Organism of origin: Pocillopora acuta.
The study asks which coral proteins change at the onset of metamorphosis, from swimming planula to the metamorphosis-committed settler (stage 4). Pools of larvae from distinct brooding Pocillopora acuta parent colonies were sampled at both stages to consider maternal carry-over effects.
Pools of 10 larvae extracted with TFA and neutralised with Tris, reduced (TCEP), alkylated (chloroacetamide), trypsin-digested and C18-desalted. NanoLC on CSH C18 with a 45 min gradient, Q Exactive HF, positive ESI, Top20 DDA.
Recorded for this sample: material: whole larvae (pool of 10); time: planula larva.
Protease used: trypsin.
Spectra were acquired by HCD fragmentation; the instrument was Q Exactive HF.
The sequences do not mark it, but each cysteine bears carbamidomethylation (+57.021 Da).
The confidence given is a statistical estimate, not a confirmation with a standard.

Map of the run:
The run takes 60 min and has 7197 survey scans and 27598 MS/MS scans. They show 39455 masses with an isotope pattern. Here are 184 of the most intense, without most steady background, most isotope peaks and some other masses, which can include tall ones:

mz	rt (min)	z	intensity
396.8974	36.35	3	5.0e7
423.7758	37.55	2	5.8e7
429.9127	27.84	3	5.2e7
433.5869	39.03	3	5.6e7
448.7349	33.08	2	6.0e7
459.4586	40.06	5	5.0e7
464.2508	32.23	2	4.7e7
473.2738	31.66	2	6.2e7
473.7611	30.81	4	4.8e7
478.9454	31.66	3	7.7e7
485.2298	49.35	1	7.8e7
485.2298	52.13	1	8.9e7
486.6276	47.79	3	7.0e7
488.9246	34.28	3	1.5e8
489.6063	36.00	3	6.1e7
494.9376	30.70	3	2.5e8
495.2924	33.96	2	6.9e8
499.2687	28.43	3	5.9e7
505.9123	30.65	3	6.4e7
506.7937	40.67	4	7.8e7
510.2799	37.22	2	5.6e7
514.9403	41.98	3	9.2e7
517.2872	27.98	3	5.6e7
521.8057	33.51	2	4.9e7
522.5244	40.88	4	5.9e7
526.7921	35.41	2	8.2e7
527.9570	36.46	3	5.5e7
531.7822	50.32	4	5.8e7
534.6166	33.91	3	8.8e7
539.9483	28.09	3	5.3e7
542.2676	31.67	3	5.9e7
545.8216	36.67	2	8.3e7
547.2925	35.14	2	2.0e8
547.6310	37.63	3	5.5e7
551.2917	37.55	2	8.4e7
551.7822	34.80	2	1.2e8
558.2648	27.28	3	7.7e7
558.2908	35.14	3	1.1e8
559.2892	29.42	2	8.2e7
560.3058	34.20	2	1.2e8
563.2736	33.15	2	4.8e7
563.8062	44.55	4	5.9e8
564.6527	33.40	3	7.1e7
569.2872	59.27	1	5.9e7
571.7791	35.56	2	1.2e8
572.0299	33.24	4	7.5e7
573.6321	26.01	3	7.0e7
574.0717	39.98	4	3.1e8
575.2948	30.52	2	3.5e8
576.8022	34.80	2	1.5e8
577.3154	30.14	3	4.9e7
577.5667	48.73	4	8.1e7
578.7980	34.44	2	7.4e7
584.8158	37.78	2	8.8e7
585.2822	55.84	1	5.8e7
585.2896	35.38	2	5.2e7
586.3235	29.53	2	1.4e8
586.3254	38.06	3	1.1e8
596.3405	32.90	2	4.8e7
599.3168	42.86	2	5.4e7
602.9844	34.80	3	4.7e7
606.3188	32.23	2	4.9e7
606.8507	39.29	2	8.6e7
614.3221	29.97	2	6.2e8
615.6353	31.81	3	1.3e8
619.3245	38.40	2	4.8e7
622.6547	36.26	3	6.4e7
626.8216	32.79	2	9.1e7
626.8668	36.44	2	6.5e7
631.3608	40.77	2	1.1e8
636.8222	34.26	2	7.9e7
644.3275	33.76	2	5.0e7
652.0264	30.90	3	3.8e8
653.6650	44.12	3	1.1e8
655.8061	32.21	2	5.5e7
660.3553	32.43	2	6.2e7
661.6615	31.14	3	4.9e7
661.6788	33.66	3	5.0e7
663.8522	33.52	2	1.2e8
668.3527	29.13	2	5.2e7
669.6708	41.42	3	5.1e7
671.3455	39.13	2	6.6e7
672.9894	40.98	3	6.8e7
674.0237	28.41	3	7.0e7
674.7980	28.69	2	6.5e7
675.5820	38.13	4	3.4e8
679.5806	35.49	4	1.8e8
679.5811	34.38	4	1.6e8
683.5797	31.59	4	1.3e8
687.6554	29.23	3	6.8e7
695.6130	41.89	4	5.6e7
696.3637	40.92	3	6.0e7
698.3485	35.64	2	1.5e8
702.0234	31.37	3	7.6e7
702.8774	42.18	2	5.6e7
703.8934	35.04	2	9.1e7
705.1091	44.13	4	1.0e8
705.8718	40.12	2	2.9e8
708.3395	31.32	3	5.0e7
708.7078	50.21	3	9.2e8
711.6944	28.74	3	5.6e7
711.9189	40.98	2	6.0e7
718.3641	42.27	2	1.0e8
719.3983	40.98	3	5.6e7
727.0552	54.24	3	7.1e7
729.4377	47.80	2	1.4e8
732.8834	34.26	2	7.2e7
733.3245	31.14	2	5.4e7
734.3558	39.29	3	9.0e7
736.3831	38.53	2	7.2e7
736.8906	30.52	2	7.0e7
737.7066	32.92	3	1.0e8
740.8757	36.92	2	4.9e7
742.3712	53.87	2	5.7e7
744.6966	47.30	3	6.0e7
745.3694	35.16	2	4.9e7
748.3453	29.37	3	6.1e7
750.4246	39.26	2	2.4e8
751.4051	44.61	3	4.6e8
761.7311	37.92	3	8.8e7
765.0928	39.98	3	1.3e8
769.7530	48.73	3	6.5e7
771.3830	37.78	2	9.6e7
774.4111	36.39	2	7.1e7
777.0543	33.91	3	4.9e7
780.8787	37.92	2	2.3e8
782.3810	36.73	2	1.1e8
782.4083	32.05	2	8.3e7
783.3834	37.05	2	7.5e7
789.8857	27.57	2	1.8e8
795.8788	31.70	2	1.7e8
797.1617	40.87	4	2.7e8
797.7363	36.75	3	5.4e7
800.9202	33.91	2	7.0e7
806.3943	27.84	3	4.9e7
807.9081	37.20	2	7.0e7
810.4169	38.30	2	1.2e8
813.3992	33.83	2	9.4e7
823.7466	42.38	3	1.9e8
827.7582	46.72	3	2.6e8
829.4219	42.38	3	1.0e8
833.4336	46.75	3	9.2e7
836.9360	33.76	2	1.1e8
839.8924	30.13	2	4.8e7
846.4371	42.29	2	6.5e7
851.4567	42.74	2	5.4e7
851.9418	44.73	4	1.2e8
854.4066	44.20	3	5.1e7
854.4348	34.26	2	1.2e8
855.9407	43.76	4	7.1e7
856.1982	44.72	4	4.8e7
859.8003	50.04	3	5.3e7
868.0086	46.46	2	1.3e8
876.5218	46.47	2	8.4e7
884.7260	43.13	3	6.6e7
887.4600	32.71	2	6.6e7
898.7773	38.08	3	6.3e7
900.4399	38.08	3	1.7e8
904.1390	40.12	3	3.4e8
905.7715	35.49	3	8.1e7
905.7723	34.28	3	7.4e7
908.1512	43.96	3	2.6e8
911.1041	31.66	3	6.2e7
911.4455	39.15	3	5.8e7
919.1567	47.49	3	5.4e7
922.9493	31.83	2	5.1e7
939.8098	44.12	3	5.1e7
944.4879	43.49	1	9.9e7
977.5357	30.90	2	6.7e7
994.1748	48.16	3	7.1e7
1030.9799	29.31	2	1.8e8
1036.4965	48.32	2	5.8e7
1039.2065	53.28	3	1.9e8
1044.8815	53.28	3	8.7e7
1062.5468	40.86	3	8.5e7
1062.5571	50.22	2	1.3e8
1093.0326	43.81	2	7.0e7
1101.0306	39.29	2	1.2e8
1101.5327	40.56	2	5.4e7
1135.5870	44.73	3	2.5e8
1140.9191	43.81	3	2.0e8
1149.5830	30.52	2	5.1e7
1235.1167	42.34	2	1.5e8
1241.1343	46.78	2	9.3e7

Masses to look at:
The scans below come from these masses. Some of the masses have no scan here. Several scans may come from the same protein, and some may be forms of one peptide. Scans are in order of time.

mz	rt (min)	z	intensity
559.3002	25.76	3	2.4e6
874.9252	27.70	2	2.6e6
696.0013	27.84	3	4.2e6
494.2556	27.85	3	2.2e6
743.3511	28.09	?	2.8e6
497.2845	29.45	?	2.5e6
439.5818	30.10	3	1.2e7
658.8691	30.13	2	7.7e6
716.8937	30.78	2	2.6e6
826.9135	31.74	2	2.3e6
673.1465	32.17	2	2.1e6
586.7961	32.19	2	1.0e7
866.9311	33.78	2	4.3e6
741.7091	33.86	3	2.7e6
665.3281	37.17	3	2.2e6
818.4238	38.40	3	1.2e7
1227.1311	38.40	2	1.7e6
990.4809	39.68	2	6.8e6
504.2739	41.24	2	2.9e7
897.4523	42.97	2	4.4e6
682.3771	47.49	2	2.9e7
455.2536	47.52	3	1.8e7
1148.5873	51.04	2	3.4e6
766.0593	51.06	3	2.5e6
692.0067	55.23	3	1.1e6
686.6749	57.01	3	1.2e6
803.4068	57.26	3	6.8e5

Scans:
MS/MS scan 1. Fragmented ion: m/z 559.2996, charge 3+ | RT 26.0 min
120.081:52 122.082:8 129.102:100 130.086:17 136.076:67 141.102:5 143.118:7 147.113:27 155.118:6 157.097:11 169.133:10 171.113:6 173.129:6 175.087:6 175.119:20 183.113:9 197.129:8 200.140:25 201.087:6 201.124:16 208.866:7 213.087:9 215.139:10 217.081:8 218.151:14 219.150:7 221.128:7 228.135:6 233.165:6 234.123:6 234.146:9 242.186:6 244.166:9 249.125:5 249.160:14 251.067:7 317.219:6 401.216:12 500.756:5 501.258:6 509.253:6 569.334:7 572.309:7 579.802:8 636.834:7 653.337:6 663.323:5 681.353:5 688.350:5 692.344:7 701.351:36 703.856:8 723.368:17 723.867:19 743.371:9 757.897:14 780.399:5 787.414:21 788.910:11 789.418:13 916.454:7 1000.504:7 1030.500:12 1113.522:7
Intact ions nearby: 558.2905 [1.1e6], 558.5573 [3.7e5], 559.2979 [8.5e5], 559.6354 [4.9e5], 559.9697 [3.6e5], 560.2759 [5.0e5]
Likeliest peptide: VGLTFKNEPNCVVAK
Posterior probability: 99%
Protein: protein disulfide-isomerase (pdam_00007731, A0A3M6V013, Pocillopora damicornis)
Fragment matches: {"a2": 129.102, "immonium F": 120.081, "y1": 147.113, "y2-H2O": 200.140, "y7": 787.414, "y1-NH3": 130.086, "y2-NH3": 201.124, "y2": 218.151, "y14++ isotope": 789.418, "y9": 1030.500, "b2": 157.097, "y14++": 788.910, "y12++": 703.856, "y10++": 579.802, "y8": 916.454, "y3": 317.219, "a3": 242.186, "y11++": 653.337, "y14-NH3++": 780.399}

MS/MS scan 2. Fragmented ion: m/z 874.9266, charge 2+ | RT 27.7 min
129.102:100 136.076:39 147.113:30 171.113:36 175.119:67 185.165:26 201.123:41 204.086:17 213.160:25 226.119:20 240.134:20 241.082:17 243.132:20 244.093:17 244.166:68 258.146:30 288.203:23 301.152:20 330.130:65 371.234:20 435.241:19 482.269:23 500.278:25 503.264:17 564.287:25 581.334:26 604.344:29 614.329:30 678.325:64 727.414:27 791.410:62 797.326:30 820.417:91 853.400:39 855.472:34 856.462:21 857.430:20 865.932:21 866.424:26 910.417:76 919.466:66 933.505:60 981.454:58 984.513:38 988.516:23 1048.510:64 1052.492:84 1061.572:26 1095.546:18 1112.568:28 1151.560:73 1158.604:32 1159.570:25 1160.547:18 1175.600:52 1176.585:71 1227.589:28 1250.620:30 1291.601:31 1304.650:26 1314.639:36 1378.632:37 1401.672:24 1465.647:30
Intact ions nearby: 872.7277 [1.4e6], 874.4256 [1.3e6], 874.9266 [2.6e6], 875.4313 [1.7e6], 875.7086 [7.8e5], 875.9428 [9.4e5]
Likeliest peptide: LGLSSDQEQLNEM(+15.99)IR
Posterior probability: 99%
Protein: EF-hand domain-containing protein (pdam_00022096, A0A3M6UKD5, Pocillopora damicornis)
Fragment matches: {"y9": 1176.585, "y1": 175.119, "y7": 919.466, "y5": 678.325, "y8": 1048.510, "y6": 791.410, "y8-CH4SO": 984.513, "y11": 1378.632, "b2": 171.113, "b12": 1314.639, "y7-CH4SO": 855.472, "y10": 1291.601, "y12": 1465.647, "GLS internal": 258.146, "y5-CH4SO": 614.329, "y9-CH4SO": 1112.568, "y6-CH4SO": 727.414, "parent-NH3++": 866.424, "y4": 564.287, "y12-CH4SO": 1401.672, "y2": 288.203, "parent-H2O++": 865.932, "GLS-H2O internal": 240.134, "b4": 371.234, "y3": 435.241}
Another precursor seems to contribute: VLEGTVVAAGPGNWDHK, 2+, precursor 875.45. Ions: y1 147.113, b2 213.160, y7 853.400, y8 910.417, y9 981.454, y10 1052.492, y11 1151.560

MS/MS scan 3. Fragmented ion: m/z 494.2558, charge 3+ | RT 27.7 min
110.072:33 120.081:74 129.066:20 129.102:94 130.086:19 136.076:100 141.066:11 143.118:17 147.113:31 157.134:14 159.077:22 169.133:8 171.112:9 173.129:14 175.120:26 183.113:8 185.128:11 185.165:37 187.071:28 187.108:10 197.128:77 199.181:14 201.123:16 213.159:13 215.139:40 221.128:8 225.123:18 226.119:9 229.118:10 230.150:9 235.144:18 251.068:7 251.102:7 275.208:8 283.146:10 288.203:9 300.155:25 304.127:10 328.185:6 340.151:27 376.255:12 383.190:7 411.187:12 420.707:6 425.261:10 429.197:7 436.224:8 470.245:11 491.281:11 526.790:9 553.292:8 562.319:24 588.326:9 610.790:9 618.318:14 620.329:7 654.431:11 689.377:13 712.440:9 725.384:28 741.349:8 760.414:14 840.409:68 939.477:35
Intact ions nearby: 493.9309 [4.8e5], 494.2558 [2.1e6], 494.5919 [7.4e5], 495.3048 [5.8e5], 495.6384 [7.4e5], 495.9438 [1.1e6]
Likeliest peptide: EIDALVDYADTKK
Posterior probability: 99%
Protein: EF-hand domain-containing protein (pdam_00022096, A0A3M6UKD5, Pocillopora damicornis)
Fragment matches: {"immonium Y": 136.076, "y1-H2O": 129.102, "y7": 840.409, "a2": 215.139, "y8": 939.477, "y1": 147.113, "y6": 725.384, "b3-H2O": 340.151, "IDA internal": 300.155, "y5": 562.319, "y1-NH3": 130.086, "b2-H2O": 225.123, "b4-H2O": 411.187, "y3": 376.255, "y4": 491.281, "y8++": 470.245, "y9++": 526.790, "y10-H2O++": 553.292, "y2": 275.208, "b4": 429.197, "LVD internal": 328.185, "y7++": 420.707}

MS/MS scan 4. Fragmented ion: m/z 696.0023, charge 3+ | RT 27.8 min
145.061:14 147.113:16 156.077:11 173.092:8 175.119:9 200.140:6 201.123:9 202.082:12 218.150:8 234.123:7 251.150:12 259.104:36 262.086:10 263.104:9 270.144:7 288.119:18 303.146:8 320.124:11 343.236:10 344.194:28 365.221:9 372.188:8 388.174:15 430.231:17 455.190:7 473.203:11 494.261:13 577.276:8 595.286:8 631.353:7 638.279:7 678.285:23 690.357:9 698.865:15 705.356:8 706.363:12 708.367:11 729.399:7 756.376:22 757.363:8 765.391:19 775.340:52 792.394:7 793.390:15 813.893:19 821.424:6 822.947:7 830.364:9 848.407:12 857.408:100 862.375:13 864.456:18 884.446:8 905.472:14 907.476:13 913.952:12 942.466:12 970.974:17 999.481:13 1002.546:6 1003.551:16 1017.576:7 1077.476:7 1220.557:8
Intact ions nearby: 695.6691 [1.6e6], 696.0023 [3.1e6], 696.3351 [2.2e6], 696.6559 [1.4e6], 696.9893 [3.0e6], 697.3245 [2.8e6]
Likeliest peptide: SGGGISDDAGRIDKFDEFAK picked at isotope +1
Posterior probability: 99%
Protein: protein disulfide-isomerase (pdam_00007731, A0A3M6V013, Pocillopora damicornis)
Fragment matches: {"y15++": 857.408, "b4": 259.104, "a5": 344.194, "y13++": 756.376, "y14++": 813.893, "y18++": 970.974, "y1": 147.113, "y12++": 698.865, "b2": 145.061, "y8": 999.481, "y4": 494.261, "y17++": 942.466, "y16++": 913.952, "b3": 202.082, "y15-H2O++": 848.407, "y12-NH3++": 690.357, "y3": 365.221, "y2-NH3": 201.123, "FD internal": 263.104, "y2": 218.150, "y7": 884.446, "b5": 372.188, "y2-H2O": 200.140}

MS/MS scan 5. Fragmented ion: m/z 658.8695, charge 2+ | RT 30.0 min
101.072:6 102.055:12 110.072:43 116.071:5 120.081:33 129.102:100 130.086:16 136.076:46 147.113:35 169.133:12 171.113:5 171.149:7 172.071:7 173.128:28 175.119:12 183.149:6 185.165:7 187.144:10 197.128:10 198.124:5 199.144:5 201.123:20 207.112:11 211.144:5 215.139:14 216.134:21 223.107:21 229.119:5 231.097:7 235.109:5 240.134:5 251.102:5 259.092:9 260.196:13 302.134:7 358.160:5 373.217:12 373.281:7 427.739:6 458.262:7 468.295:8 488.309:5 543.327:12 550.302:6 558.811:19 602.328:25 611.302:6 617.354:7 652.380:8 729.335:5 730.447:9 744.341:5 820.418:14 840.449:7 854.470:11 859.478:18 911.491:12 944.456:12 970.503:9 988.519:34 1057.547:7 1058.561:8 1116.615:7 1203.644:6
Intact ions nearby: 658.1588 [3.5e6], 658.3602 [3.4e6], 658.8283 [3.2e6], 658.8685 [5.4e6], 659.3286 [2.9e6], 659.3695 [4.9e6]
Likeliest peptide: ISKEEIEDIIK
Posterior probability: 99%
Protein: EF-hand domain-containing protein (pdam_00022096, A0A3M6UKD5, Pocillopora damicornis)
Fragment matches: {"y1-H2O": 129.102, "y1": 147.113, "y8": 988.519, "a2": 173.128, "y10++": 602.328, "b2": 201.123, "y9++": 558.811, "y7": 859.478, "y1-NH3": 130.086, "y2": 260.196, "immonium E": 102.055, "b8": 944.456, "y8-H2O": 970.503, "b9": 1057.547, "y9": 1116.615, "b4": 458.262, "y5": 617.354, "y3": 373.281, "y10": 1203.644, "y9-NH3++": 550.302, "IED internal": 358.160, "y4": 488.309}

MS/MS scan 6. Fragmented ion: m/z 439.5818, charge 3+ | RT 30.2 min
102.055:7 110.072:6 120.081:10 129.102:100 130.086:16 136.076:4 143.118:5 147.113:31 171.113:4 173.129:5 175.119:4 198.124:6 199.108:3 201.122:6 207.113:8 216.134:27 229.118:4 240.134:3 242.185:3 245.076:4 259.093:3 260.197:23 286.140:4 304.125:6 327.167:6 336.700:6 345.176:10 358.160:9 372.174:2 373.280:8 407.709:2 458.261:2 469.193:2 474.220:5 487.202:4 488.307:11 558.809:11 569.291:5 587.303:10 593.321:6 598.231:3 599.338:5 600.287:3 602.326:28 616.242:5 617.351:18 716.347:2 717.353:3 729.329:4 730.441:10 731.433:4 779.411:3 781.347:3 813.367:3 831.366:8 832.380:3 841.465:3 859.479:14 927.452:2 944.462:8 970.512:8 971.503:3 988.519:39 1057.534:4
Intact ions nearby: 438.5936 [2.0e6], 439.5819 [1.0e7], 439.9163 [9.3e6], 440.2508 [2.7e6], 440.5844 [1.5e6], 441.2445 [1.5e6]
Same neutral mass as scan 5, at another charge and at about the same time. Shared peaks include scan 5's y2, y3, y4, y5, y7, y8, y9++ and y10++.
Likeliest peptide: ISKEEIEDIIK
Posterior probability: 99%
Protein: EF-hand domain-containing protein (pdam_00022096, A0A3M6UKD5, Pocillopora damicornis)
Fragment matches: {"y1-H2O": 129.102, "y8": 988.519, "y1": 147.113, "y10++": 602.326, "SK internal": 216.134, "y2": 260.197, "y5": 617.351, "y1-NH3": 130.086, "y7": 859.479, "y4": 488.307, "y9++": 558.809, "y6": 730.441, "SKE internal": 345.176, "b5": 587.303, "IED internal": 358.160, "y3": 373.280, "y8-H2O": 970.512, "b8": 944.462, "immonium E": 102.055, "y10-H2O++": 593.321, "SKE-H2O internal": 327.167, "b2": 201.122, "SK-H2O internal": 198.124, "SKEE internal": 474.220, "a2": 173.129, "y5-H2O": 599.338, "b5-H2O": 569.291, "DI internal": 229.118, "b9": 1057.534, "ED internal": 245.076, "EIED internal": 487.202, "y7-H2O": 841.465, "EE internal": 259.093, "y2-H2O": 242.185, "EEI internal": 372.174, "b4": 458.261}

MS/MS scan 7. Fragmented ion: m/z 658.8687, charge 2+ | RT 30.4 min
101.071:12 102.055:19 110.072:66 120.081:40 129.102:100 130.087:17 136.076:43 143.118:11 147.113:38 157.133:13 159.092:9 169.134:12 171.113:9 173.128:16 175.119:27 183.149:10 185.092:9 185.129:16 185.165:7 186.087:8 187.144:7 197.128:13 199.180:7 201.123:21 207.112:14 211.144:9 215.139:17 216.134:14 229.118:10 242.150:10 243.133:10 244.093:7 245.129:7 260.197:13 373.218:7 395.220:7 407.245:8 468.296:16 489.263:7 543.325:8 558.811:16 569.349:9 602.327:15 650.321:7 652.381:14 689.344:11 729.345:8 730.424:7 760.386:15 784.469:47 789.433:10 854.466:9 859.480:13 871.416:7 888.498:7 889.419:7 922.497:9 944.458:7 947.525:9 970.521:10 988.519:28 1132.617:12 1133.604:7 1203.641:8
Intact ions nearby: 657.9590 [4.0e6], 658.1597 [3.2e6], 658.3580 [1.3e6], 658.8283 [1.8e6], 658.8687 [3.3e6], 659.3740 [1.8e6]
The same neutral mass as scan 6, at another charge and at about the same time. Shared peaks include scan 6's b2, b8, y1, y2, y7, y8, y9++ and y10++.
Likeliest peptide: ISKEEIEDIIK
Posterior probability: 99%
Protein: EF-hand domain-containing protein (pdam_00022096, A0A3M6UKD5, Pocillopora damicornis)
Fragment matches: {"y1-H2O": 129.102, "y1": 147.113, "y8": 988.519, "b2": 201.123, "immonium E": 102.055, "y1-NH3": 130.087, "a2": 173.128, "y9++": 558.811, "y10++": 602.327, "y7": 859.480, "y2": 260.197, "y10": 1203.641, "b8": 944.458}

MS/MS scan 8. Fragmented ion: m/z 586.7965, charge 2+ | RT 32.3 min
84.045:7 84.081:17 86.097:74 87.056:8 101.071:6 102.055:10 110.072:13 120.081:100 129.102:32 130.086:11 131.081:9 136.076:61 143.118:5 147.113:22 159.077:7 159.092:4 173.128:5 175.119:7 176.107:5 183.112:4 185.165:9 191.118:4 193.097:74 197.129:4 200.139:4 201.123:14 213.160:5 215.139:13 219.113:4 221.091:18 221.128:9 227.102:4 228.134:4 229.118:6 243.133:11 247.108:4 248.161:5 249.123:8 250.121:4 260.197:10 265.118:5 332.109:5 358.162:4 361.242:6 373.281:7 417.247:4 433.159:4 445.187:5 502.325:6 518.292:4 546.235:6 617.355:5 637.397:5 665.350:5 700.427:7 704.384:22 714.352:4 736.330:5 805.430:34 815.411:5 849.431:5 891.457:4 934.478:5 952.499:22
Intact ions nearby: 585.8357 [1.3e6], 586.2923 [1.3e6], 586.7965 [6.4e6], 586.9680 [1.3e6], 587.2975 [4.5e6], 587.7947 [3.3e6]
Likeliest peptide: GYFTSDELLK
Posterior probability: 99%
Protein: EF-hand domain-containing protein (pdam_00022096, A0A3M6UKD5, Pocillopora damicornis)
Fragment matches: {"immonium F": 120.081, "a2": 193.097, "immonium L/I": 86.097, "immonium Y": 136.076, "y7": 805.430, "y1-H2O": 129.102, "y8": 952.499, "y6": 704.384, "y1": 147.113, "b2": 221.091, "immonium K-NH3": 84.081, "EL-CO internal": 215.139, "y1-NH3": 130.086, "EL internal": 243.133, "y2": 260.197, "immonium E": 102.055, "FT-CO internal": 221.128, "FT internal": 249.123, "immonium E-H2O": 84.045, "y3": 373.281, "y4": 502.325, "SDE internal": 332.109, "y5": 617.355, "TSDE internal": 433.159, "DEL internal": 358.162}

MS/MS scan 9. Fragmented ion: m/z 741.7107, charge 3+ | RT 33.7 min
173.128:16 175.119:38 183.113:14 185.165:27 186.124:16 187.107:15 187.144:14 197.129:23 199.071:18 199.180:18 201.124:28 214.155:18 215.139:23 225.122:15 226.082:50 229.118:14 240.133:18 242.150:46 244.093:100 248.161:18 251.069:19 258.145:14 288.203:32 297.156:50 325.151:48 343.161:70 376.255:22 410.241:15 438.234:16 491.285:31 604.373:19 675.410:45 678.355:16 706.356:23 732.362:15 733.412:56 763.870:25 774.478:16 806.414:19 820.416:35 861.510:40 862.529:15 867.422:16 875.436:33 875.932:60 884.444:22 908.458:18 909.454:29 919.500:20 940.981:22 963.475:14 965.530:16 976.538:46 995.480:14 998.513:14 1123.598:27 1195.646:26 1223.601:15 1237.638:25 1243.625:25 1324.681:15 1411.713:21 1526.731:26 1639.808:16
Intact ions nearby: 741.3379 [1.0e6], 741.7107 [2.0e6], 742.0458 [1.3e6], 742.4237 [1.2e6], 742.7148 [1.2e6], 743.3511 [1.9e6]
Likeliest peptide: ENVIQLDSSNFDSVALDKTK
Posterior probability: 99%
Protein: protein disulfide-isomerase (pdam_00007731, A0A3M6V013, Pocillopora damicornis)
Fragment matches: {"b2": 244.093, "b3": 343.161, "y16-NH3++": 875.932, "b2-H2O": 226.082, "b3-H2O": 325.151, "IQ internal": 242.150, "y9": 976.538, "y6": 675.410, "y8": 861.510, "y15++": 820.416, "y16-H2O++": 875.436, "y4": 491.285, "LD-CO internal": 201.124, "y10": 1123.598, "y14": 1526.731, "y11": 1237.638, "y14++": 763.870, "y13++": 706.356, "y16++": 884.444, "y3": 376.255, "y17++": 940.981, "y13": 1411.713, "y5": 604.373, "SVA-H2O internal": 240.133, "y2": 248.161, "IQ-CO internal": 214.155, "b4-H2O": 438.234, "y15": 1639.808, "y7": 774.478, "SV internal": 187.107, "y12": 1324.681, "SVA internal": 258.145, "LD internal": 229.118}

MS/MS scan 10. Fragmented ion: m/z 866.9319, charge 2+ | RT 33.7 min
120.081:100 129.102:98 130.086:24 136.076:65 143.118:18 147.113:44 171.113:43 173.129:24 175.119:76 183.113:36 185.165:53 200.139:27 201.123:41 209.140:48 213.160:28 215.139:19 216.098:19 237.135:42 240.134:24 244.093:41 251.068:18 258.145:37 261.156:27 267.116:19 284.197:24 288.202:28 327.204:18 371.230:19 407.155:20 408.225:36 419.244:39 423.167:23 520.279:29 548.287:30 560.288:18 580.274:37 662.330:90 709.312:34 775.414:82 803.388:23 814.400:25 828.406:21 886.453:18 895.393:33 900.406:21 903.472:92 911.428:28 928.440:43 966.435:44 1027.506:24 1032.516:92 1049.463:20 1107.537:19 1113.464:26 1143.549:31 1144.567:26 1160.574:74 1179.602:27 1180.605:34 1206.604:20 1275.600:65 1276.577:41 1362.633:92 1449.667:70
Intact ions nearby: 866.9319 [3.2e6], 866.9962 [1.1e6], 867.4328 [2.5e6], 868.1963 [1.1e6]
Against scan 2, the neutral mass is about 15.99 Da lighter. The peaks in common include scan 2's b2, b4, y1 and y2. Shifted by that mass: that scan's y3 to 419.244, y4 to 548.287, y5 to 662.330, y6 to 775.414, y7 to 903.472.
Likeliest peptide: LGLSSDQEQLNEMIR
Posterior probability: 99%
Protein: EF-hand domain-containing protein (pdam_00022096, A0A3M6UKD5, Pocillopora damicornis)
Fragment matches: {"y7": 903.472, "y8": 1032.516, "y11": 1362.633, "y5": 662.330, "y6": 775.414, "y1": 175.119, "y9": 1160.574, "y12": 1449.667, "y10": 1275.600, "b2": 171.113, "y3": 419.244, "GLS internal": 258.145, "y9-NH3": 1143.549, "y4": 548.287, "y2": 288.202, "GLS-H2O internal": 240.134, "b3": 284.197, "b4": 371.230, "a2": 143.118, "y7-NH3": 886.453}

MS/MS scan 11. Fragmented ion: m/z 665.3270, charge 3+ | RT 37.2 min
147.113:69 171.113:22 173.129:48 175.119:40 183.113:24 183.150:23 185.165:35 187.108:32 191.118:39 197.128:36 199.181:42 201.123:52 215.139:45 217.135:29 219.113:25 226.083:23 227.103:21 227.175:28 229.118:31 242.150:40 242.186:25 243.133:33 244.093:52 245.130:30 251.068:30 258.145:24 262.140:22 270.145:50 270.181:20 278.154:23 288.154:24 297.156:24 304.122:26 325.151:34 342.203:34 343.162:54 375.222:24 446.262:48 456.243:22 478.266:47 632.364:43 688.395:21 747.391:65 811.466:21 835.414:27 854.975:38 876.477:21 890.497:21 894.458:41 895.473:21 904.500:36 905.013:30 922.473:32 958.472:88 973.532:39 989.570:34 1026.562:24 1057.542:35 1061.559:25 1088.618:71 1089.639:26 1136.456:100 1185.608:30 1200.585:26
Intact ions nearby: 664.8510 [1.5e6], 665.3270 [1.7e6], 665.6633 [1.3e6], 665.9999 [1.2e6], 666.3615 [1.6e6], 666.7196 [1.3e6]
Relative to scan 9, this peptide measures about 229.15 Da lighter. Recurring here: that scan's b2 and b3. Moved by the same mass: that scan's y4 to 262.140 (y2 here), y5 to 375.222 (y3 here), y6 to 446.262 (y4 here), y8 to 632.364 (y6 here), y9 to 747.391 (y7 here).
Likeliest peptide: ENVIQLDSSNFDSVALDK
Posterior probability: 99%
Protein: protein disulfide-isomerase (pdam_00007731, A0A3M6V013, Pocillopora damicornis)
Fragment matches: {"y1": 147.113, "y7": 747.391, "b3": 343.162, "b2": 244.093, "y4": 446.262, "y6": 632.364, "y8": 894.458, "b3-H2O": 325.151, "y3": 375.222, "SVA internal": 258.145, "b2-H2O": 226.083, "b4": 456.243, "y2": 262.140}

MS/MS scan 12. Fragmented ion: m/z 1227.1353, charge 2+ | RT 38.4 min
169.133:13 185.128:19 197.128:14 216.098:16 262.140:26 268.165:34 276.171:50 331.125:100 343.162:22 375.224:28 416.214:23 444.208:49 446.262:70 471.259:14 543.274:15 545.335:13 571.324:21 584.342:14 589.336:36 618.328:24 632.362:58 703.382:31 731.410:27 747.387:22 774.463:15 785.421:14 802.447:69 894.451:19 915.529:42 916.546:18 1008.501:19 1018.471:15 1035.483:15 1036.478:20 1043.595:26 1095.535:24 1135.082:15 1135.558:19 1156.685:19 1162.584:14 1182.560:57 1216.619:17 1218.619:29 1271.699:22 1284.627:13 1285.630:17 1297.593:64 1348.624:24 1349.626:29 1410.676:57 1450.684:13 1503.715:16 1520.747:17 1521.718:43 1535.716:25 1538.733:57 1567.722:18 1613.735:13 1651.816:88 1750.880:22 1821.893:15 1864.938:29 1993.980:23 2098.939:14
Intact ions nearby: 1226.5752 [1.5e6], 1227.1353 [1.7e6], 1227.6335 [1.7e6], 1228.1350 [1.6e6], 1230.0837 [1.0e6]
Against scan 11, the neutral mass is about 459.30 Da heavier. Recurring here: scan 11's y2, y3, y4, y6, y7 and y8. Moved by the same mass: that scan's b2 to 703.382 (b6 here), b3 to 802.447 (b7 here), b4 to 915.529 (b8 here).
Likeliest peptide: AIFKENVIQLDSSNFDSVALDK
Posterior probability: 99%
Protein: protein disulfide-isomerase (pdam_00007731, A0A3M6V013, Pocillopora damicornis)
Fragment matches: {"y15": 1651.816, "y4": 446.262, "b7": 802.447, "y12": 1297.593, "y6": 632.362, "y13": 1410.676, "y14": 1538.733, "y11": 1182.560, "FK internal": 276.171, "QLDS internal": 444.208, "y14-NH3": 1521.718, "b8": 915.529, "b5": 589.336, "b6": 703.382, "y17": 1864.938, "parent-NH3++": 1218.619, "y3": 375.224, "y2": 262.140, "b9": 1043.595, "y10": 1095.535, "y18": 1993.980, "y7": 747.387, "y16": 1750.880, "ENV internal": 343.162, "b11": 1271.699, "b5-H2O": 571.324, "y9": 1008.501, "y8": 894.451, "b10": 1156.685, "b2": 185.128, "y14-H2O": 1520.747, "b16": 1821.893, "y20++": 1135.082, "b7-NH3": 785.421, "KENV internal": 471.259, "y5": 545.335}

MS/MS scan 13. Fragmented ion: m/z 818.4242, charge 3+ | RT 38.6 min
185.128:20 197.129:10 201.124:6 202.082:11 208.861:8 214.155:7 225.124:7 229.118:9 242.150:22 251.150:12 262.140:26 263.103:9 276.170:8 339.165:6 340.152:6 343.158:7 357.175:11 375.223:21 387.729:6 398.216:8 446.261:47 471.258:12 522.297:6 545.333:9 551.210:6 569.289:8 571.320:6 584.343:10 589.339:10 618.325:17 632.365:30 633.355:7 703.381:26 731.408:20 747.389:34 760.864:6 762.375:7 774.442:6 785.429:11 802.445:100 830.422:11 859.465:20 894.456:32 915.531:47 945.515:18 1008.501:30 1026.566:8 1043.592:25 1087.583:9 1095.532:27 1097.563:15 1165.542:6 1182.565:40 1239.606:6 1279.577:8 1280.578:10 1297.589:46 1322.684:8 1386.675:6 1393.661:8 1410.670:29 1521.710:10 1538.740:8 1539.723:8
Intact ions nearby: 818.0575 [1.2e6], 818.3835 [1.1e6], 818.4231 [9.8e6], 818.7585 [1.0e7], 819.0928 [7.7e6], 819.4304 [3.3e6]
The same neutral mass as scan 12, at another charge and at about the same time. Recurring here: scan 12's y7, y8, y9, y10, y11, y12, y13 and y14.
Likeliest peptide: AIFKENVIQLDSSNFDSVALDK
Posterior probability: 99%
Protein: protein disulfide-isomerase (pdam_00007731, A0A3M6V013, Pocillopora damicornis)
Fragment matches: {"b7": 802.445, "y4": 446.261, "b8": 915.531, "y12": 1297.589, "y11": 1182.565, "y7": 747.389, "y8": 894.456, "y9": 1008.501, "y6": 632.365, "y13": 1410.670, "y10": 1095.532, "b6": 703.381, "y2": 262.140, "b9": 1043.592, "IQ internal": 242.150, "y3": 375.223, "b2": 185.128, "KENV internal": 471.258, "SN internal": 202.082, "QLD internal": 357.175, "y12-H2O isotope": 1280.578, "y14-NH3": 1521.710, "b5": 589.339, "LD internal": 229.118, "FD internal": 263.103, "y5": 545.333, "y12-H2O": 1279.577, "FK internal": 276.170, "y14": 1538.740, "b9-NH3": 1026.566, "y13-NH3": 1393.661, "ENV internal": 343.158, "IQ-CO internal": 214.155, "b9++": 522.297, "y14-H2O++": 760.864, "y11-NH3": 1165.542, "LD-CO internal": 201.124, "b5-H2O": 571.320}

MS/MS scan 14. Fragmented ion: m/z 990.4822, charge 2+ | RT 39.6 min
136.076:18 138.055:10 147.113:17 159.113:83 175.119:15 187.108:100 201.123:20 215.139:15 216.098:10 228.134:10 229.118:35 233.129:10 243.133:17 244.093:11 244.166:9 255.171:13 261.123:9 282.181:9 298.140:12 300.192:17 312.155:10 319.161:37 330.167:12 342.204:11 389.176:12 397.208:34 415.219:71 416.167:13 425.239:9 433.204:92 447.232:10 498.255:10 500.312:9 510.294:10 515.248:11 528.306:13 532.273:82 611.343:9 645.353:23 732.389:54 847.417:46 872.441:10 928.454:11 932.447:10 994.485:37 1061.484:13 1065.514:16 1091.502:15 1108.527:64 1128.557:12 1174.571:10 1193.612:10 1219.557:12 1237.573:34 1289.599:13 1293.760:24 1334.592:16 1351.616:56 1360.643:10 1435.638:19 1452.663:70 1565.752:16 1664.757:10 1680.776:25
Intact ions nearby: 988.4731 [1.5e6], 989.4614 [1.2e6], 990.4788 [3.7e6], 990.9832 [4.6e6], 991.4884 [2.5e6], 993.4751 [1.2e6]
Likeliest peptide: SVIDLTNENFDSIVNGDK
Posterior probability: 99%
Protein: protein disulfide-isomerase (pdam_00007731, A0A3M6V013, Pocillopora damicornis)
Fragment matches: {"b2": 187.108, "y4": 433.204, "a2": 159.113, "y5": 532.273, "b4": 415.219, "y13": 1452.663, "y10": 1108.527, "y12": 1351.616, "y7": 732.389, "y8": 847.417, "y9": 994.485, "y3": 319.161, "ID internal": 229.118, "y11": 1237.573, "b4-H2O": 397.208, "y15": 1680.776, "y6": 645.353, "SI internal": 201.123, "y13-NH3": 1435.638, "b3": 300.192, "y1": 147.113, "y14": 1565.752, "y12-NH3": 1334.592, "LT internal": 215.139, "y10-NH3": 1091.502, "b5": 528.306, "y11-H2O": 1219.557, "DLT internal": 330.167, "IDL internal": 342.204, "NE internal": 244.093, "y5-NH3": 515.248, "b5-H2O": 510.294, "DLT-H2O internal": 312.155, "b8": 872.441, "TN internal": 216.098, "b3-H2O": 282.181, "b6-H2O": 611.343}

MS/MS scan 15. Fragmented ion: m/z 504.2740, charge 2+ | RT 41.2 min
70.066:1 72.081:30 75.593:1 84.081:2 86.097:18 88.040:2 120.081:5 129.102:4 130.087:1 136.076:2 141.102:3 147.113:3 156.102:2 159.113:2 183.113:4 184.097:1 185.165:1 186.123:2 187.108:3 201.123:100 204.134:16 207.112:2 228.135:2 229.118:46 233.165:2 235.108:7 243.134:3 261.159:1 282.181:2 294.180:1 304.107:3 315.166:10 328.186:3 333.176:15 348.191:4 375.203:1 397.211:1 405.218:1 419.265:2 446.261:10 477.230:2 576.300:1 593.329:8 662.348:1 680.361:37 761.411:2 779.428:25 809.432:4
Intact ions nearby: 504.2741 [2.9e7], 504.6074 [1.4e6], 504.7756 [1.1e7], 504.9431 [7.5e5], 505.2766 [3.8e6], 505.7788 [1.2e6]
Likeliest peptide: DLVSFIEGK
Posterior probability: 99%
Protein: protein disulfide-isomerase (pdam_00007731, A0A3M6V013, Pocillopora damicornis)
Fragment matches: {"a2": 201.123, "b2": 229.118, "y6": 680.361, "immonium V": 72.081, "y7": 779.428, "immonium L/I": 86.097, "y2": 204.134, "y3": 333.176, "y3-H2O": 315.166, "y4": 446.261, "y5": 593.329, "SF internal": 235.108, "immonium F": 120.081, "y1-H2O": 129.102, "SFI internal": 348.191, "b3": 328.186, "y2-NH3": 187.108, "y1": 147.113, "IE internal": 243.134, "SF-CO internal": 207.112, "a1": 88.040, "immonium K-NH3": 84.081, "y2-H2O": 186.123, "FI-CO internal": 233.165, "y7-H2O": 761.411, "FI internal": 261.159, "y6-H2O": 662.348, "b4-H2O": 397.211, "y1-NH3": 130.087, "y5-NH3": 576.300}

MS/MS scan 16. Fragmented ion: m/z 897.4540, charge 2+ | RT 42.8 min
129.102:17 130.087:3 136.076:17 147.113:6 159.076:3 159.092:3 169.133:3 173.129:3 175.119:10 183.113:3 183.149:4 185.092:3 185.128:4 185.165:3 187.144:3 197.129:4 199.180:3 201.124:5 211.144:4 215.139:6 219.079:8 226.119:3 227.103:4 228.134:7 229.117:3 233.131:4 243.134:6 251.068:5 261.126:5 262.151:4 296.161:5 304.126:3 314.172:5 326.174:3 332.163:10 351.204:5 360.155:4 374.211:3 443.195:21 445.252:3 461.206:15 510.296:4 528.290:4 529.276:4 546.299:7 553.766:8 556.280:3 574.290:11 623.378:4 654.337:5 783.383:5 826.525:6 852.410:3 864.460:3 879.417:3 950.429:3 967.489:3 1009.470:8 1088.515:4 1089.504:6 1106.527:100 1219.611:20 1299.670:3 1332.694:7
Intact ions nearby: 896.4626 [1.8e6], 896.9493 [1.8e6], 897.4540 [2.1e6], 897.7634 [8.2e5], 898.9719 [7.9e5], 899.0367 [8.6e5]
Likeliest peptide: ELAM(+15.99)ILPPEENFFAR picked at isotope +1
Posterior probability: 99%
Protein: EF-hand domain-containing protein (PMEA_00029215, A0AAU9W284, Pocillopora meandrina)
Fragment matches: {"y9": 1106.527, "b4-H2O": 443.195, "y10": 1219.611, "b4": 461.206, "b5": 574.290, "y1": 175.119, "LAM(+15.99) internal": 332.163, "AM(+15.99) internal": 219.079, "y9++": 553.766, "y8": 1009.470, "y11": 1332.694, "a5": 546.299, "b2": 243.134, "a2": 215.139, "y9-NH3": 1089.504, "b3": 314.172, "y6": 783.383, "M(+15.99)I internal": 261.126, "b3-H2O": 296.161, "y5": 654.337, "b6-CH4SO": 623.378, "LA internal": 185.128, "M(+15.99)I-CO internal": 233.131, "b5-CH4SO": 510.296, "LP internal": 211.144, "LP-CO internal": 183.149, "PE internal": 227.103, "y9-H2O": 1088.515, "b5-H2O": 556.280, "M(+15.99)IL internal": 374.211}

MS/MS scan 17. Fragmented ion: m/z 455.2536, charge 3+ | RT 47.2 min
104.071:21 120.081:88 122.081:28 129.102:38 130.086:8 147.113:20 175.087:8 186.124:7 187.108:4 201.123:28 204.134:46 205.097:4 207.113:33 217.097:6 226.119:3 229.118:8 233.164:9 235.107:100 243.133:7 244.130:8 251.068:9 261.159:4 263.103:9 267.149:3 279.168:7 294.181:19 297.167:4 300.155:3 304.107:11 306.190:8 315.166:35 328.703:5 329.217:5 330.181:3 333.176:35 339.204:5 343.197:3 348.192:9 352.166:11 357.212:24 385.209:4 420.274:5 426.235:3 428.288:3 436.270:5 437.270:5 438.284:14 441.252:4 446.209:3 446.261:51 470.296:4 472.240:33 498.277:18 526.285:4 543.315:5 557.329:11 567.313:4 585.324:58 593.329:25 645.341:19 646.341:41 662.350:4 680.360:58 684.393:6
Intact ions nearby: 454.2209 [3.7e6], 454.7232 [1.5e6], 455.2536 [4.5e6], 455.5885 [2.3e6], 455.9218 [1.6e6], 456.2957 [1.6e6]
Relative to scan 15, this peptide measures about 356.21 Da heavier. Shared peaks include that scan's b2, y1, y2, y3, y4, y5 and y6. Moved by the same mass: that scan's b3 to 684.393 (b6 here).
Likeliest peptide: DIKDLVSFIEGK
Posterior probability: 99%
Protein: protein disulfide-isomerase (pdam_00007731, A0A3M6V013, Pocillopora damicornis)
Fragment matches: {"SF internal": 235.107, "immonium F": 120.081, "y6": 680.360, "b5": 585.324, "y4": 446.261, "y2": 204.134, "y1-H2O": 129.102, "y3-H2O": 315.166, "y3": 333.176, "b4": 472.240, "SF-CO internal": 207.113, "a2": 201.123, "y5": 593.329, "b3": 357.212, "y1": 147.113, "a5": 557.329, "SFI internal": 348.192, "FI-CO internal": 233.164, "KD internal": 244.130, "b2": 229.118, "y1-NH3": 130.086, "y2-H2O": 186.124, "IE internal": 243.133, "SF-H2O internal": 217.097, "b6": 684.393, "a3": 329.217, "b3-H2O": 339.204, "FI internal": 261.159, "y6-H2O": 662.350, "b5-H2O": 567.313, "y5++": 297.167, "y2-NH3": 187.108, "IKDL internal": 470.296, "SFI-H2O internal": 330.181, "IEG internal": 300.155}

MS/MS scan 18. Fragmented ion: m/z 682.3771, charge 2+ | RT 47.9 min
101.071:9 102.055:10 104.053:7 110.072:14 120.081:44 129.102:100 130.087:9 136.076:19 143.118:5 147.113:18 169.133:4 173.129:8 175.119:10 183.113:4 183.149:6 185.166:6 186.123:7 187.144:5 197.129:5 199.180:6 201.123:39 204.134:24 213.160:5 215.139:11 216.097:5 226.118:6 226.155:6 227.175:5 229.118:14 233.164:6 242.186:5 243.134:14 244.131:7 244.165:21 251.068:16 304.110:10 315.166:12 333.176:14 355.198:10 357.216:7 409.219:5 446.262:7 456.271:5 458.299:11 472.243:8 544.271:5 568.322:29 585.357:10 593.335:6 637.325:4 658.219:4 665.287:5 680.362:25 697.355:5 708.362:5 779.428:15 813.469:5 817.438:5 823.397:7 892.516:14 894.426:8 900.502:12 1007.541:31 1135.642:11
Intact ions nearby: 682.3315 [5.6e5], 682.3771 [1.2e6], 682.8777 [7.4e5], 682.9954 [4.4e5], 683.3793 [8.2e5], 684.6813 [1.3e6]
The same neutral mass as scan 17, at another charge. Recurring here: scan 17's b3, b4, y1, y2, y3, y4, y5 and y6.
Likeliest peptide: DIKDLVSFIEGK
Posterior probability: 99%
Protein: protein disulfide-isomerase (pdam_00007731, A0A3M6V013, Pocillopora damicornis)
Fragment matches: {"y1-H2O": 129.102, "immonium F": 120.081, "a2": 201.123, "y9": 1007.541, "y10++": 568.322, "y6": 680.362, "y2": 204.134, "y1": 147.113, "y7": 779.428, "y3": 333.176, "y8": 892.516, "b2": 229.118, "IE internal": 243.134, "y3-H2O": 315.166, "IE-CO internal": 215.139, "y10": 1135.642, "immonium E": 102.055, "y1-NH3": 130.087, "b4": 472.243, "y4": 446.262, "y2-H2O": 186.123, "b3": 357.216, "KD internal": 244.131, "y5": 593.335, "LV-CO internal": 185.166, "LV internal": 213.160, "IK internal": 242.186}

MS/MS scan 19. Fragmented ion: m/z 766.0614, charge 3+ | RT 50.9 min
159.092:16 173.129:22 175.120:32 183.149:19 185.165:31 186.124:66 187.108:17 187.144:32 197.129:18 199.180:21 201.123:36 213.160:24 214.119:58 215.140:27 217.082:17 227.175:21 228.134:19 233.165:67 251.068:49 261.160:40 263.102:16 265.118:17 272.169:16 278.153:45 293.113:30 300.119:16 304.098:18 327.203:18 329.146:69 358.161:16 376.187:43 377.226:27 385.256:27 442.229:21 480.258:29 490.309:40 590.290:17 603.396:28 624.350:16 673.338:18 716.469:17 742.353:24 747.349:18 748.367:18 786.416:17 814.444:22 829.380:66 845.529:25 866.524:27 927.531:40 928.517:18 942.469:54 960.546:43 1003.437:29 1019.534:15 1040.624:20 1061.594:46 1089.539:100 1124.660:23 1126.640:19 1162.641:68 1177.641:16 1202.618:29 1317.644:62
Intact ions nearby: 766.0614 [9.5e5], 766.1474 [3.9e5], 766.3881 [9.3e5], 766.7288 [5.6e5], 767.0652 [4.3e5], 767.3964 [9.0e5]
Likeliest peptide: IFDVDNSETITTDELLLVMK
Posterior probability: 99%
Protein: EF-hand domain-containing protein (pdam_00022096, A0A3M6UKD5, Pocillopora damicornis)
Fragment matches: {"VDN internal": 329.146, "y10": 1162.641, "a2": 233.165, "y9": 1061.594, "y2": 278.153, "y8": 960.546, "b3": 376.187, "b2": 261.160, "y4": 490.309, "b9-H2O": 1003.437, "y5": 603.396, "y3": 377.226, "y7": 845.529, "y6": 716.469, "b5": 590.290, "DEL internal": 358.161}

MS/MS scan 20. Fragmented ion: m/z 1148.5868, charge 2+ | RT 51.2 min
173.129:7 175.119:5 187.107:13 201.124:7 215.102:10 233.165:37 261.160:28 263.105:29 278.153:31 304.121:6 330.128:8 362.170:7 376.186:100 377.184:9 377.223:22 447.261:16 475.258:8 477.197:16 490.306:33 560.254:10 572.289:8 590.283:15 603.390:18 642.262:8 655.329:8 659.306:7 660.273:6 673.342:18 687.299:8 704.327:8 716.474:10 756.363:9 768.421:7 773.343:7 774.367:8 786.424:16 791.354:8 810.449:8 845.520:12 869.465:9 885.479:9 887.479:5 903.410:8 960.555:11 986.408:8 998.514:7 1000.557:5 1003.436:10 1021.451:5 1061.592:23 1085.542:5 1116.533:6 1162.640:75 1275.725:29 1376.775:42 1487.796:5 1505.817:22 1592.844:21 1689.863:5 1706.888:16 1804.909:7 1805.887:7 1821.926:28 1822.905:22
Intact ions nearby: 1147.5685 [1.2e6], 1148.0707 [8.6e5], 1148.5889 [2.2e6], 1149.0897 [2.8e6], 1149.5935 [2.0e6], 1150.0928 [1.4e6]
The same neutral mass as scan 19, at another charge and at about the same time. Shared peaks include scan 19's y3, y4, y5, y6, y7, y8, y9 and y10.
Likeliest peptide: IFDVDNSETITTDELLLVMK
Posterior probability: 99%
Protein: EF-hand domain-containing protein (pdam_00022096, A0A3M6UKD5, Pocillopora damicornis)
Fragment matches: {"b3": 376.186, "y10": 1162.640, "y12": 1376.775, "a2": 233.165, "y4": 490.306, "y2": 278.153, "FD internal": 263.105, "y11": 1275.725, "b2": 261.160, "y16": 1821.926, "y9": 1061.592, "y3": 377.223, "y13": 1505.817, "y14": 1592.844, "y5": 603.390, "y15": 1706.888, "FDVD internal": 477.197, "a4": 447.261, "b5": 590.283, "DV-CO internal": 187.107, "y7": 845.520, "y8": 960.555, "b9-H2O": 1003.436, "y6": 716.474, "DV internal": 215.102, "b4": 475.258, "b7": 791.354, "DVD internal": 330.128, "b6-NH3": 687.299, "b6": 704.327, "FDV internal": 362.170, "y16-NH3": 1804.909, "b7-H2O": 773.343, "b10-H2O": 1116.533, "b9": 1021.451, "y13-H2O": 1487.796, "y15-NH3": 1689.863}

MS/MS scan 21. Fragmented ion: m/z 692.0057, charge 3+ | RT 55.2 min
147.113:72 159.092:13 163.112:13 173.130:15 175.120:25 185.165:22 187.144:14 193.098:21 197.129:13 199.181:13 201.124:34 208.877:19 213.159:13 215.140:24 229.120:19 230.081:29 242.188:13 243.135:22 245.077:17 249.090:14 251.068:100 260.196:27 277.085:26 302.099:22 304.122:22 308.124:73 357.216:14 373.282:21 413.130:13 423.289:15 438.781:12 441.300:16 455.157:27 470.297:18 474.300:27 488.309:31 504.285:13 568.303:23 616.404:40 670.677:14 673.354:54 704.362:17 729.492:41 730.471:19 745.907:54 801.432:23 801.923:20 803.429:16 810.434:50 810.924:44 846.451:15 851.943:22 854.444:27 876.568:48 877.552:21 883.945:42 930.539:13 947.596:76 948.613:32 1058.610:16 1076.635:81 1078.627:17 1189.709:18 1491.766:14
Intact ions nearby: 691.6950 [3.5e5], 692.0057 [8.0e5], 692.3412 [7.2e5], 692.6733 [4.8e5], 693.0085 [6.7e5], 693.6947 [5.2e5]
Likeliest peptide: SGYM(+15.99)EGDEIEAFLKDLLK
Posterior probability: 99%
Protein: EF-hand domain-containing protein (PMEA_00029215, A0AAU9W284, Pocillopora meandrina)
Fragment matches: {"y9": 1076.635, "y8": 947.596, "b3": 308.124, "y1": 147.113, "y13++": 745.907, "y14++": 810.434, "y7": 876.568, "y15++": 883.945, "y6": 729.492, "y5": 616.404, "DL-CO internal": 201.124, "y4": 488.309, "y8++": 474.300, "b4": 455.157, "y2": 260.196, "M(+15.99)E internal": 277.085, "EI-CO internal": 215.140, "y14-H2O++": 801.432, "y15-CH4SO++": 851.943, "EGD internal": 302.099, "EI internal": 243.135, "y3": 373.282, "y14-NH3++": 801.923, "DL internal": 229.120, "y10": 1189.709, "y4-H2O": 470.297, "DE internal": 245.077, "y9-H2O": 1058.610, "M(+15.99)E-CO internal": 249.090, "y3++": 187.144, "parent-CH4SO+++": 670.677, "LKD internal": 357.216, "y2-H2O": 242.188, "FLKD internal": 504.285, "y7++": 438.781}

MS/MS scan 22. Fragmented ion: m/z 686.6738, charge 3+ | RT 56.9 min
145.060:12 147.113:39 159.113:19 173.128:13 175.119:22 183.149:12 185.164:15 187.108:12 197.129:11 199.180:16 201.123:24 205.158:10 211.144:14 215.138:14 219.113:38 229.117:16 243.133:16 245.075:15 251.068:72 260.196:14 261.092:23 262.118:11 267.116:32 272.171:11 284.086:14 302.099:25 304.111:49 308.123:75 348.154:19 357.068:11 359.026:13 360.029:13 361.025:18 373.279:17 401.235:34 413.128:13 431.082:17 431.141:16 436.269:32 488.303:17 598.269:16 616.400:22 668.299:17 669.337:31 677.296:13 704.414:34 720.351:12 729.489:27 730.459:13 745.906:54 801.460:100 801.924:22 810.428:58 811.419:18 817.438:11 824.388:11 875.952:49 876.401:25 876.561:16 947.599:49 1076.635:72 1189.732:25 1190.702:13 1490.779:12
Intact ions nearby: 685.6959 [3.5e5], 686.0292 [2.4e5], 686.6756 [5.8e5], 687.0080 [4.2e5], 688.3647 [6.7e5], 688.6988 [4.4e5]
Relative to scan 21, the neutral mass is about 16.00 Da lighter. Shared peaks include scan 21's y5, y6, y7, y8, y9, y10, y13++ and y14++. Shifted by that mass, divided by the ion's charge: scan 21's y15++ to 875.952.
Likeliest peptide: SGYMEGDEIEAFLKDLLK
Posterior probability: 99%
Protein: EF-hand domain-containing protein (PMEA_00029215, A0AAU9W284, Pocillopora meandrina)
Fragment matches: {"b3": 308.123, "y9": 1076.635, "y14++": 810.428, "y13++": 745.906, "y15++": 875.952, "y8": 947.599, "y1": 147.113, "y6": 729.489, "EGD internal": 302.099, "y10": 1189.732, "y5": 616.400, "y14-NH3++": 801.924, "EAF internal": 348.154, "y4": 488.303, "y3": 373.279, "y7": 876.561, "EGDE internal": 431.141, "y2": 260.196, "EGD-H2O internal": 284.086, "b2": 145.060}

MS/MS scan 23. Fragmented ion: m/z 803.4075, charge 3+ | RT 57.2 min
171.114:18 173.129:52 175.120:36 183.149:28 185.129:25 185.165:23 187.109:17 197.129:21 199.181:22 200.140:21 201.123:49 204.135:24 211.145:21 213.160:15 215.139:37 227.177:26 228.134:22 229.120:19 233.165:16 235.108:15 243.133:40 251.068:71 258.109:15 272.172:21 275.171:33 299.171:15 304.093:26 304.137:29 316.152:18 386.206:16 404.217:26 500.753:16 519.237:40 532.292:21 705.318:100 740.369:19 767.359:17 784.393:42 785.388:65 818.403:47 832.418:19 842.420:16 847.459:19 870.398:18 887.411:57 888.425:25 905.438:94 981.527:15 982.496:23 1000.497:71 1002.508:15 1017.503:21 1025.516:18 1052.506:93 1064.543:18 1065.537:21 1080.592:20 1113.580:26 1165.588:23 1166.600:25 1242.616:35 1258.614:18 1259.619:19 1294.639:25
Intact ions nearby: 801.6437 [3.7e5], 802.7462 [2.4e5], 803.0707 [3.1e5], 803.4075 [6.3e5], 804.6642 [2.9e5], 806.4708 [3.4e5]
Likeliest peptide: IAQETQSELLELFSIWDEAGK picked at isotope +1
Posterior probability: 99%
Protein: EF-hand domain-containing protein (pdam_00022096, A0A3M6UKD5, Pocillopora damicornis)
Fragment matches: {"y6": 705.318, "y8": 905.438, "y9": 1052.506, "b9": 1000.497, "b8": 887.411, "SI-CO internal": 173.129, "SI internal": 201.123, "y7": 818.403, "EL internal": 243.133, "y5": 519.237, "EL-CO internal": 215.139, "b11": 1242.616, "y3": 275.171, "y4": 404.217, "b10": 1113.580, "LL internal": 227.177, "y11": 1294.639, "b2": 185.129, "y10 isotope": 1166.600, "y2": 204.135, "b9-H2O": 982.496, "y10": 1165.588, "LL-CO internal": 199.181, "b7-H2O": 740.369, "y2-NH3": 187.109, "y4-H2O": 386.206, "QE internal": 258.109, "FS internal": 235.108}

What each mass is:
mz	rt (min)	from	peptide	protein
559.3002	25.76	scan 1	VGLTFKNEPNCVVAK	protein disulfide-isomerase (A0A3M6V013)
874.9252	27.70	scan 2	LGLSSDQEQLNEM(+15.99)IR	EF-hand domain-containing protein (A0A3M6UKD5)
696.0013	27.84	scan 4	SGGGISDDAGRIDKFDEFAK picked at isotope +1	protein disulfide-isomerase (A0A3M6V013)
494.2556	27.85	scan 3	EIDALVDYADTKK	EF-hand domain-containing protein (A0A3M6UKD5)
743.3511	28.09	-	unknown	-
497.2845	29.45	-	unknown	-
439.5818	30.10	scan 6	ISKEEIEDIIK	EF-hand domain-containing protein (A0A3M6UKD5)
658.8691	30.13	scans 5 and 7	ISKEEIEDIIK	EF-hand domain-containing protein (A0A3M6UKD5)
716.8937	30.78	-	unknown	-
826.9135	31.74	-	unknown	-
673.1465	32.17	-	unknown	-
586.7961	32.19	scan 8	GYFTSDELLK	EF-hand domain-containing protein (A0A3M6UKD5)
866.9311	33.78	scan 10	LGLSSDQEQLNEMIR	EF-hand domain-containing protein (A0A3M6UKD5)
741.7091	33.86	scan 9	ENVIQLDSSNFDSVALDKTK	protein disulfide-isomerase (A0A3M6V013)
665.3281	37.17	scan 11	ENVIQLDSSNFDSVALDK	protein disulfide-isomerase (A0A3M6V013)
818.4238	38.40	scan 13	AIFKENVIQLDSSNFDSVALDK	protein disulfide-isomerase (A0A3M6V013)
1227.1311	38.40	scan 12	AIFKENVIQLDSSNFDSVALDK	protein disulfide-isomerase (A0A3M6V013)
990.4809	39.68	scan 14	SVIDLTNENFDSIVNGDK	protein disulfide-isomerase (A0A3M6V013)
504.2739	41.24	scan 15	DLVSFIEGK	protein disulfide-isomerase (A0A3M6V013)
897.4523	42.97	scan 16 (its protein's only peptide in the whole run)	ELAM(+15.99)ILPPEENFFAR picked at isotope +1	EF-hand domain-containing protein (A0AAU9W284) (rests on one peptide)
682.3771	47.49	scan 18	DIKDLVSFIEGK	protein disulfide-isomerase (A0A3M6V013)
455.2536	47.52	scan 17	DIKDLVSFIEGK	protein disulfide-isomerase (A0A3M6V013)
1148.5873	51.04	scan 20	IFDVDNSETITTDELLLVMK	EF-hand domain-containing protein (A0A3M6UKD5)
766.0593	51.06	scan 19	IFDVDNSETITTDELLLVMK	EF-hand domain-containing protein (A0A3M6UKD5)
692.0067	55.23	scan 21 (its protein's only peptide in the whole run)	SGYM(+15.99)EGDEIEAFLKDLLK	EF-hand domain-containing protein (A0AAU9W284) (rests on one peptide)
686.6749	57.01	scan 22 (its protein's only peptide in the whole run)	SGYMEGDEIEAFLKDLLK	EF-hand domain-containing protein (A0AAU9W284) (rests on one peptide)
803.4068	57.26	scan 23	IAQETQSELLELFSIWDEAGK picked at isotope +1	EF-hand domain-containing protein (A0A3M6UKD5)

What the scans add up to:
- Scans 1, 4, 9, 11, 12, 13, 14, 15, 17 and 18: 8 peptides of protein disulfide-isomerase (pdam_00007731, A0A3M6V013, Pocillopora damicornis). These scans cover residues 20-37, 114-125, 133-156, 180-194 and 251-270 of its 331 residues.
- Scans 2, 3, 5, 6, 7, 8, 10, 19, 20 and 23: 6 peptides of EF-hand domain-containing protein (pdam_00022096, A0A3M6UKD5, Pocillopora damicornis). These scans cover residues 19-38, 98-107, 121-131, 258-272, 295-315 and 338-350 of its 370 residues.
- Scans 16, 21 and 22: 2 peptides of EF-hand domain-containing protein (PMEA_00029215, A0AAU9W284, Pocillopora meandrina). These scans cover residues 894-911 and 945-959 of its 1045 residues.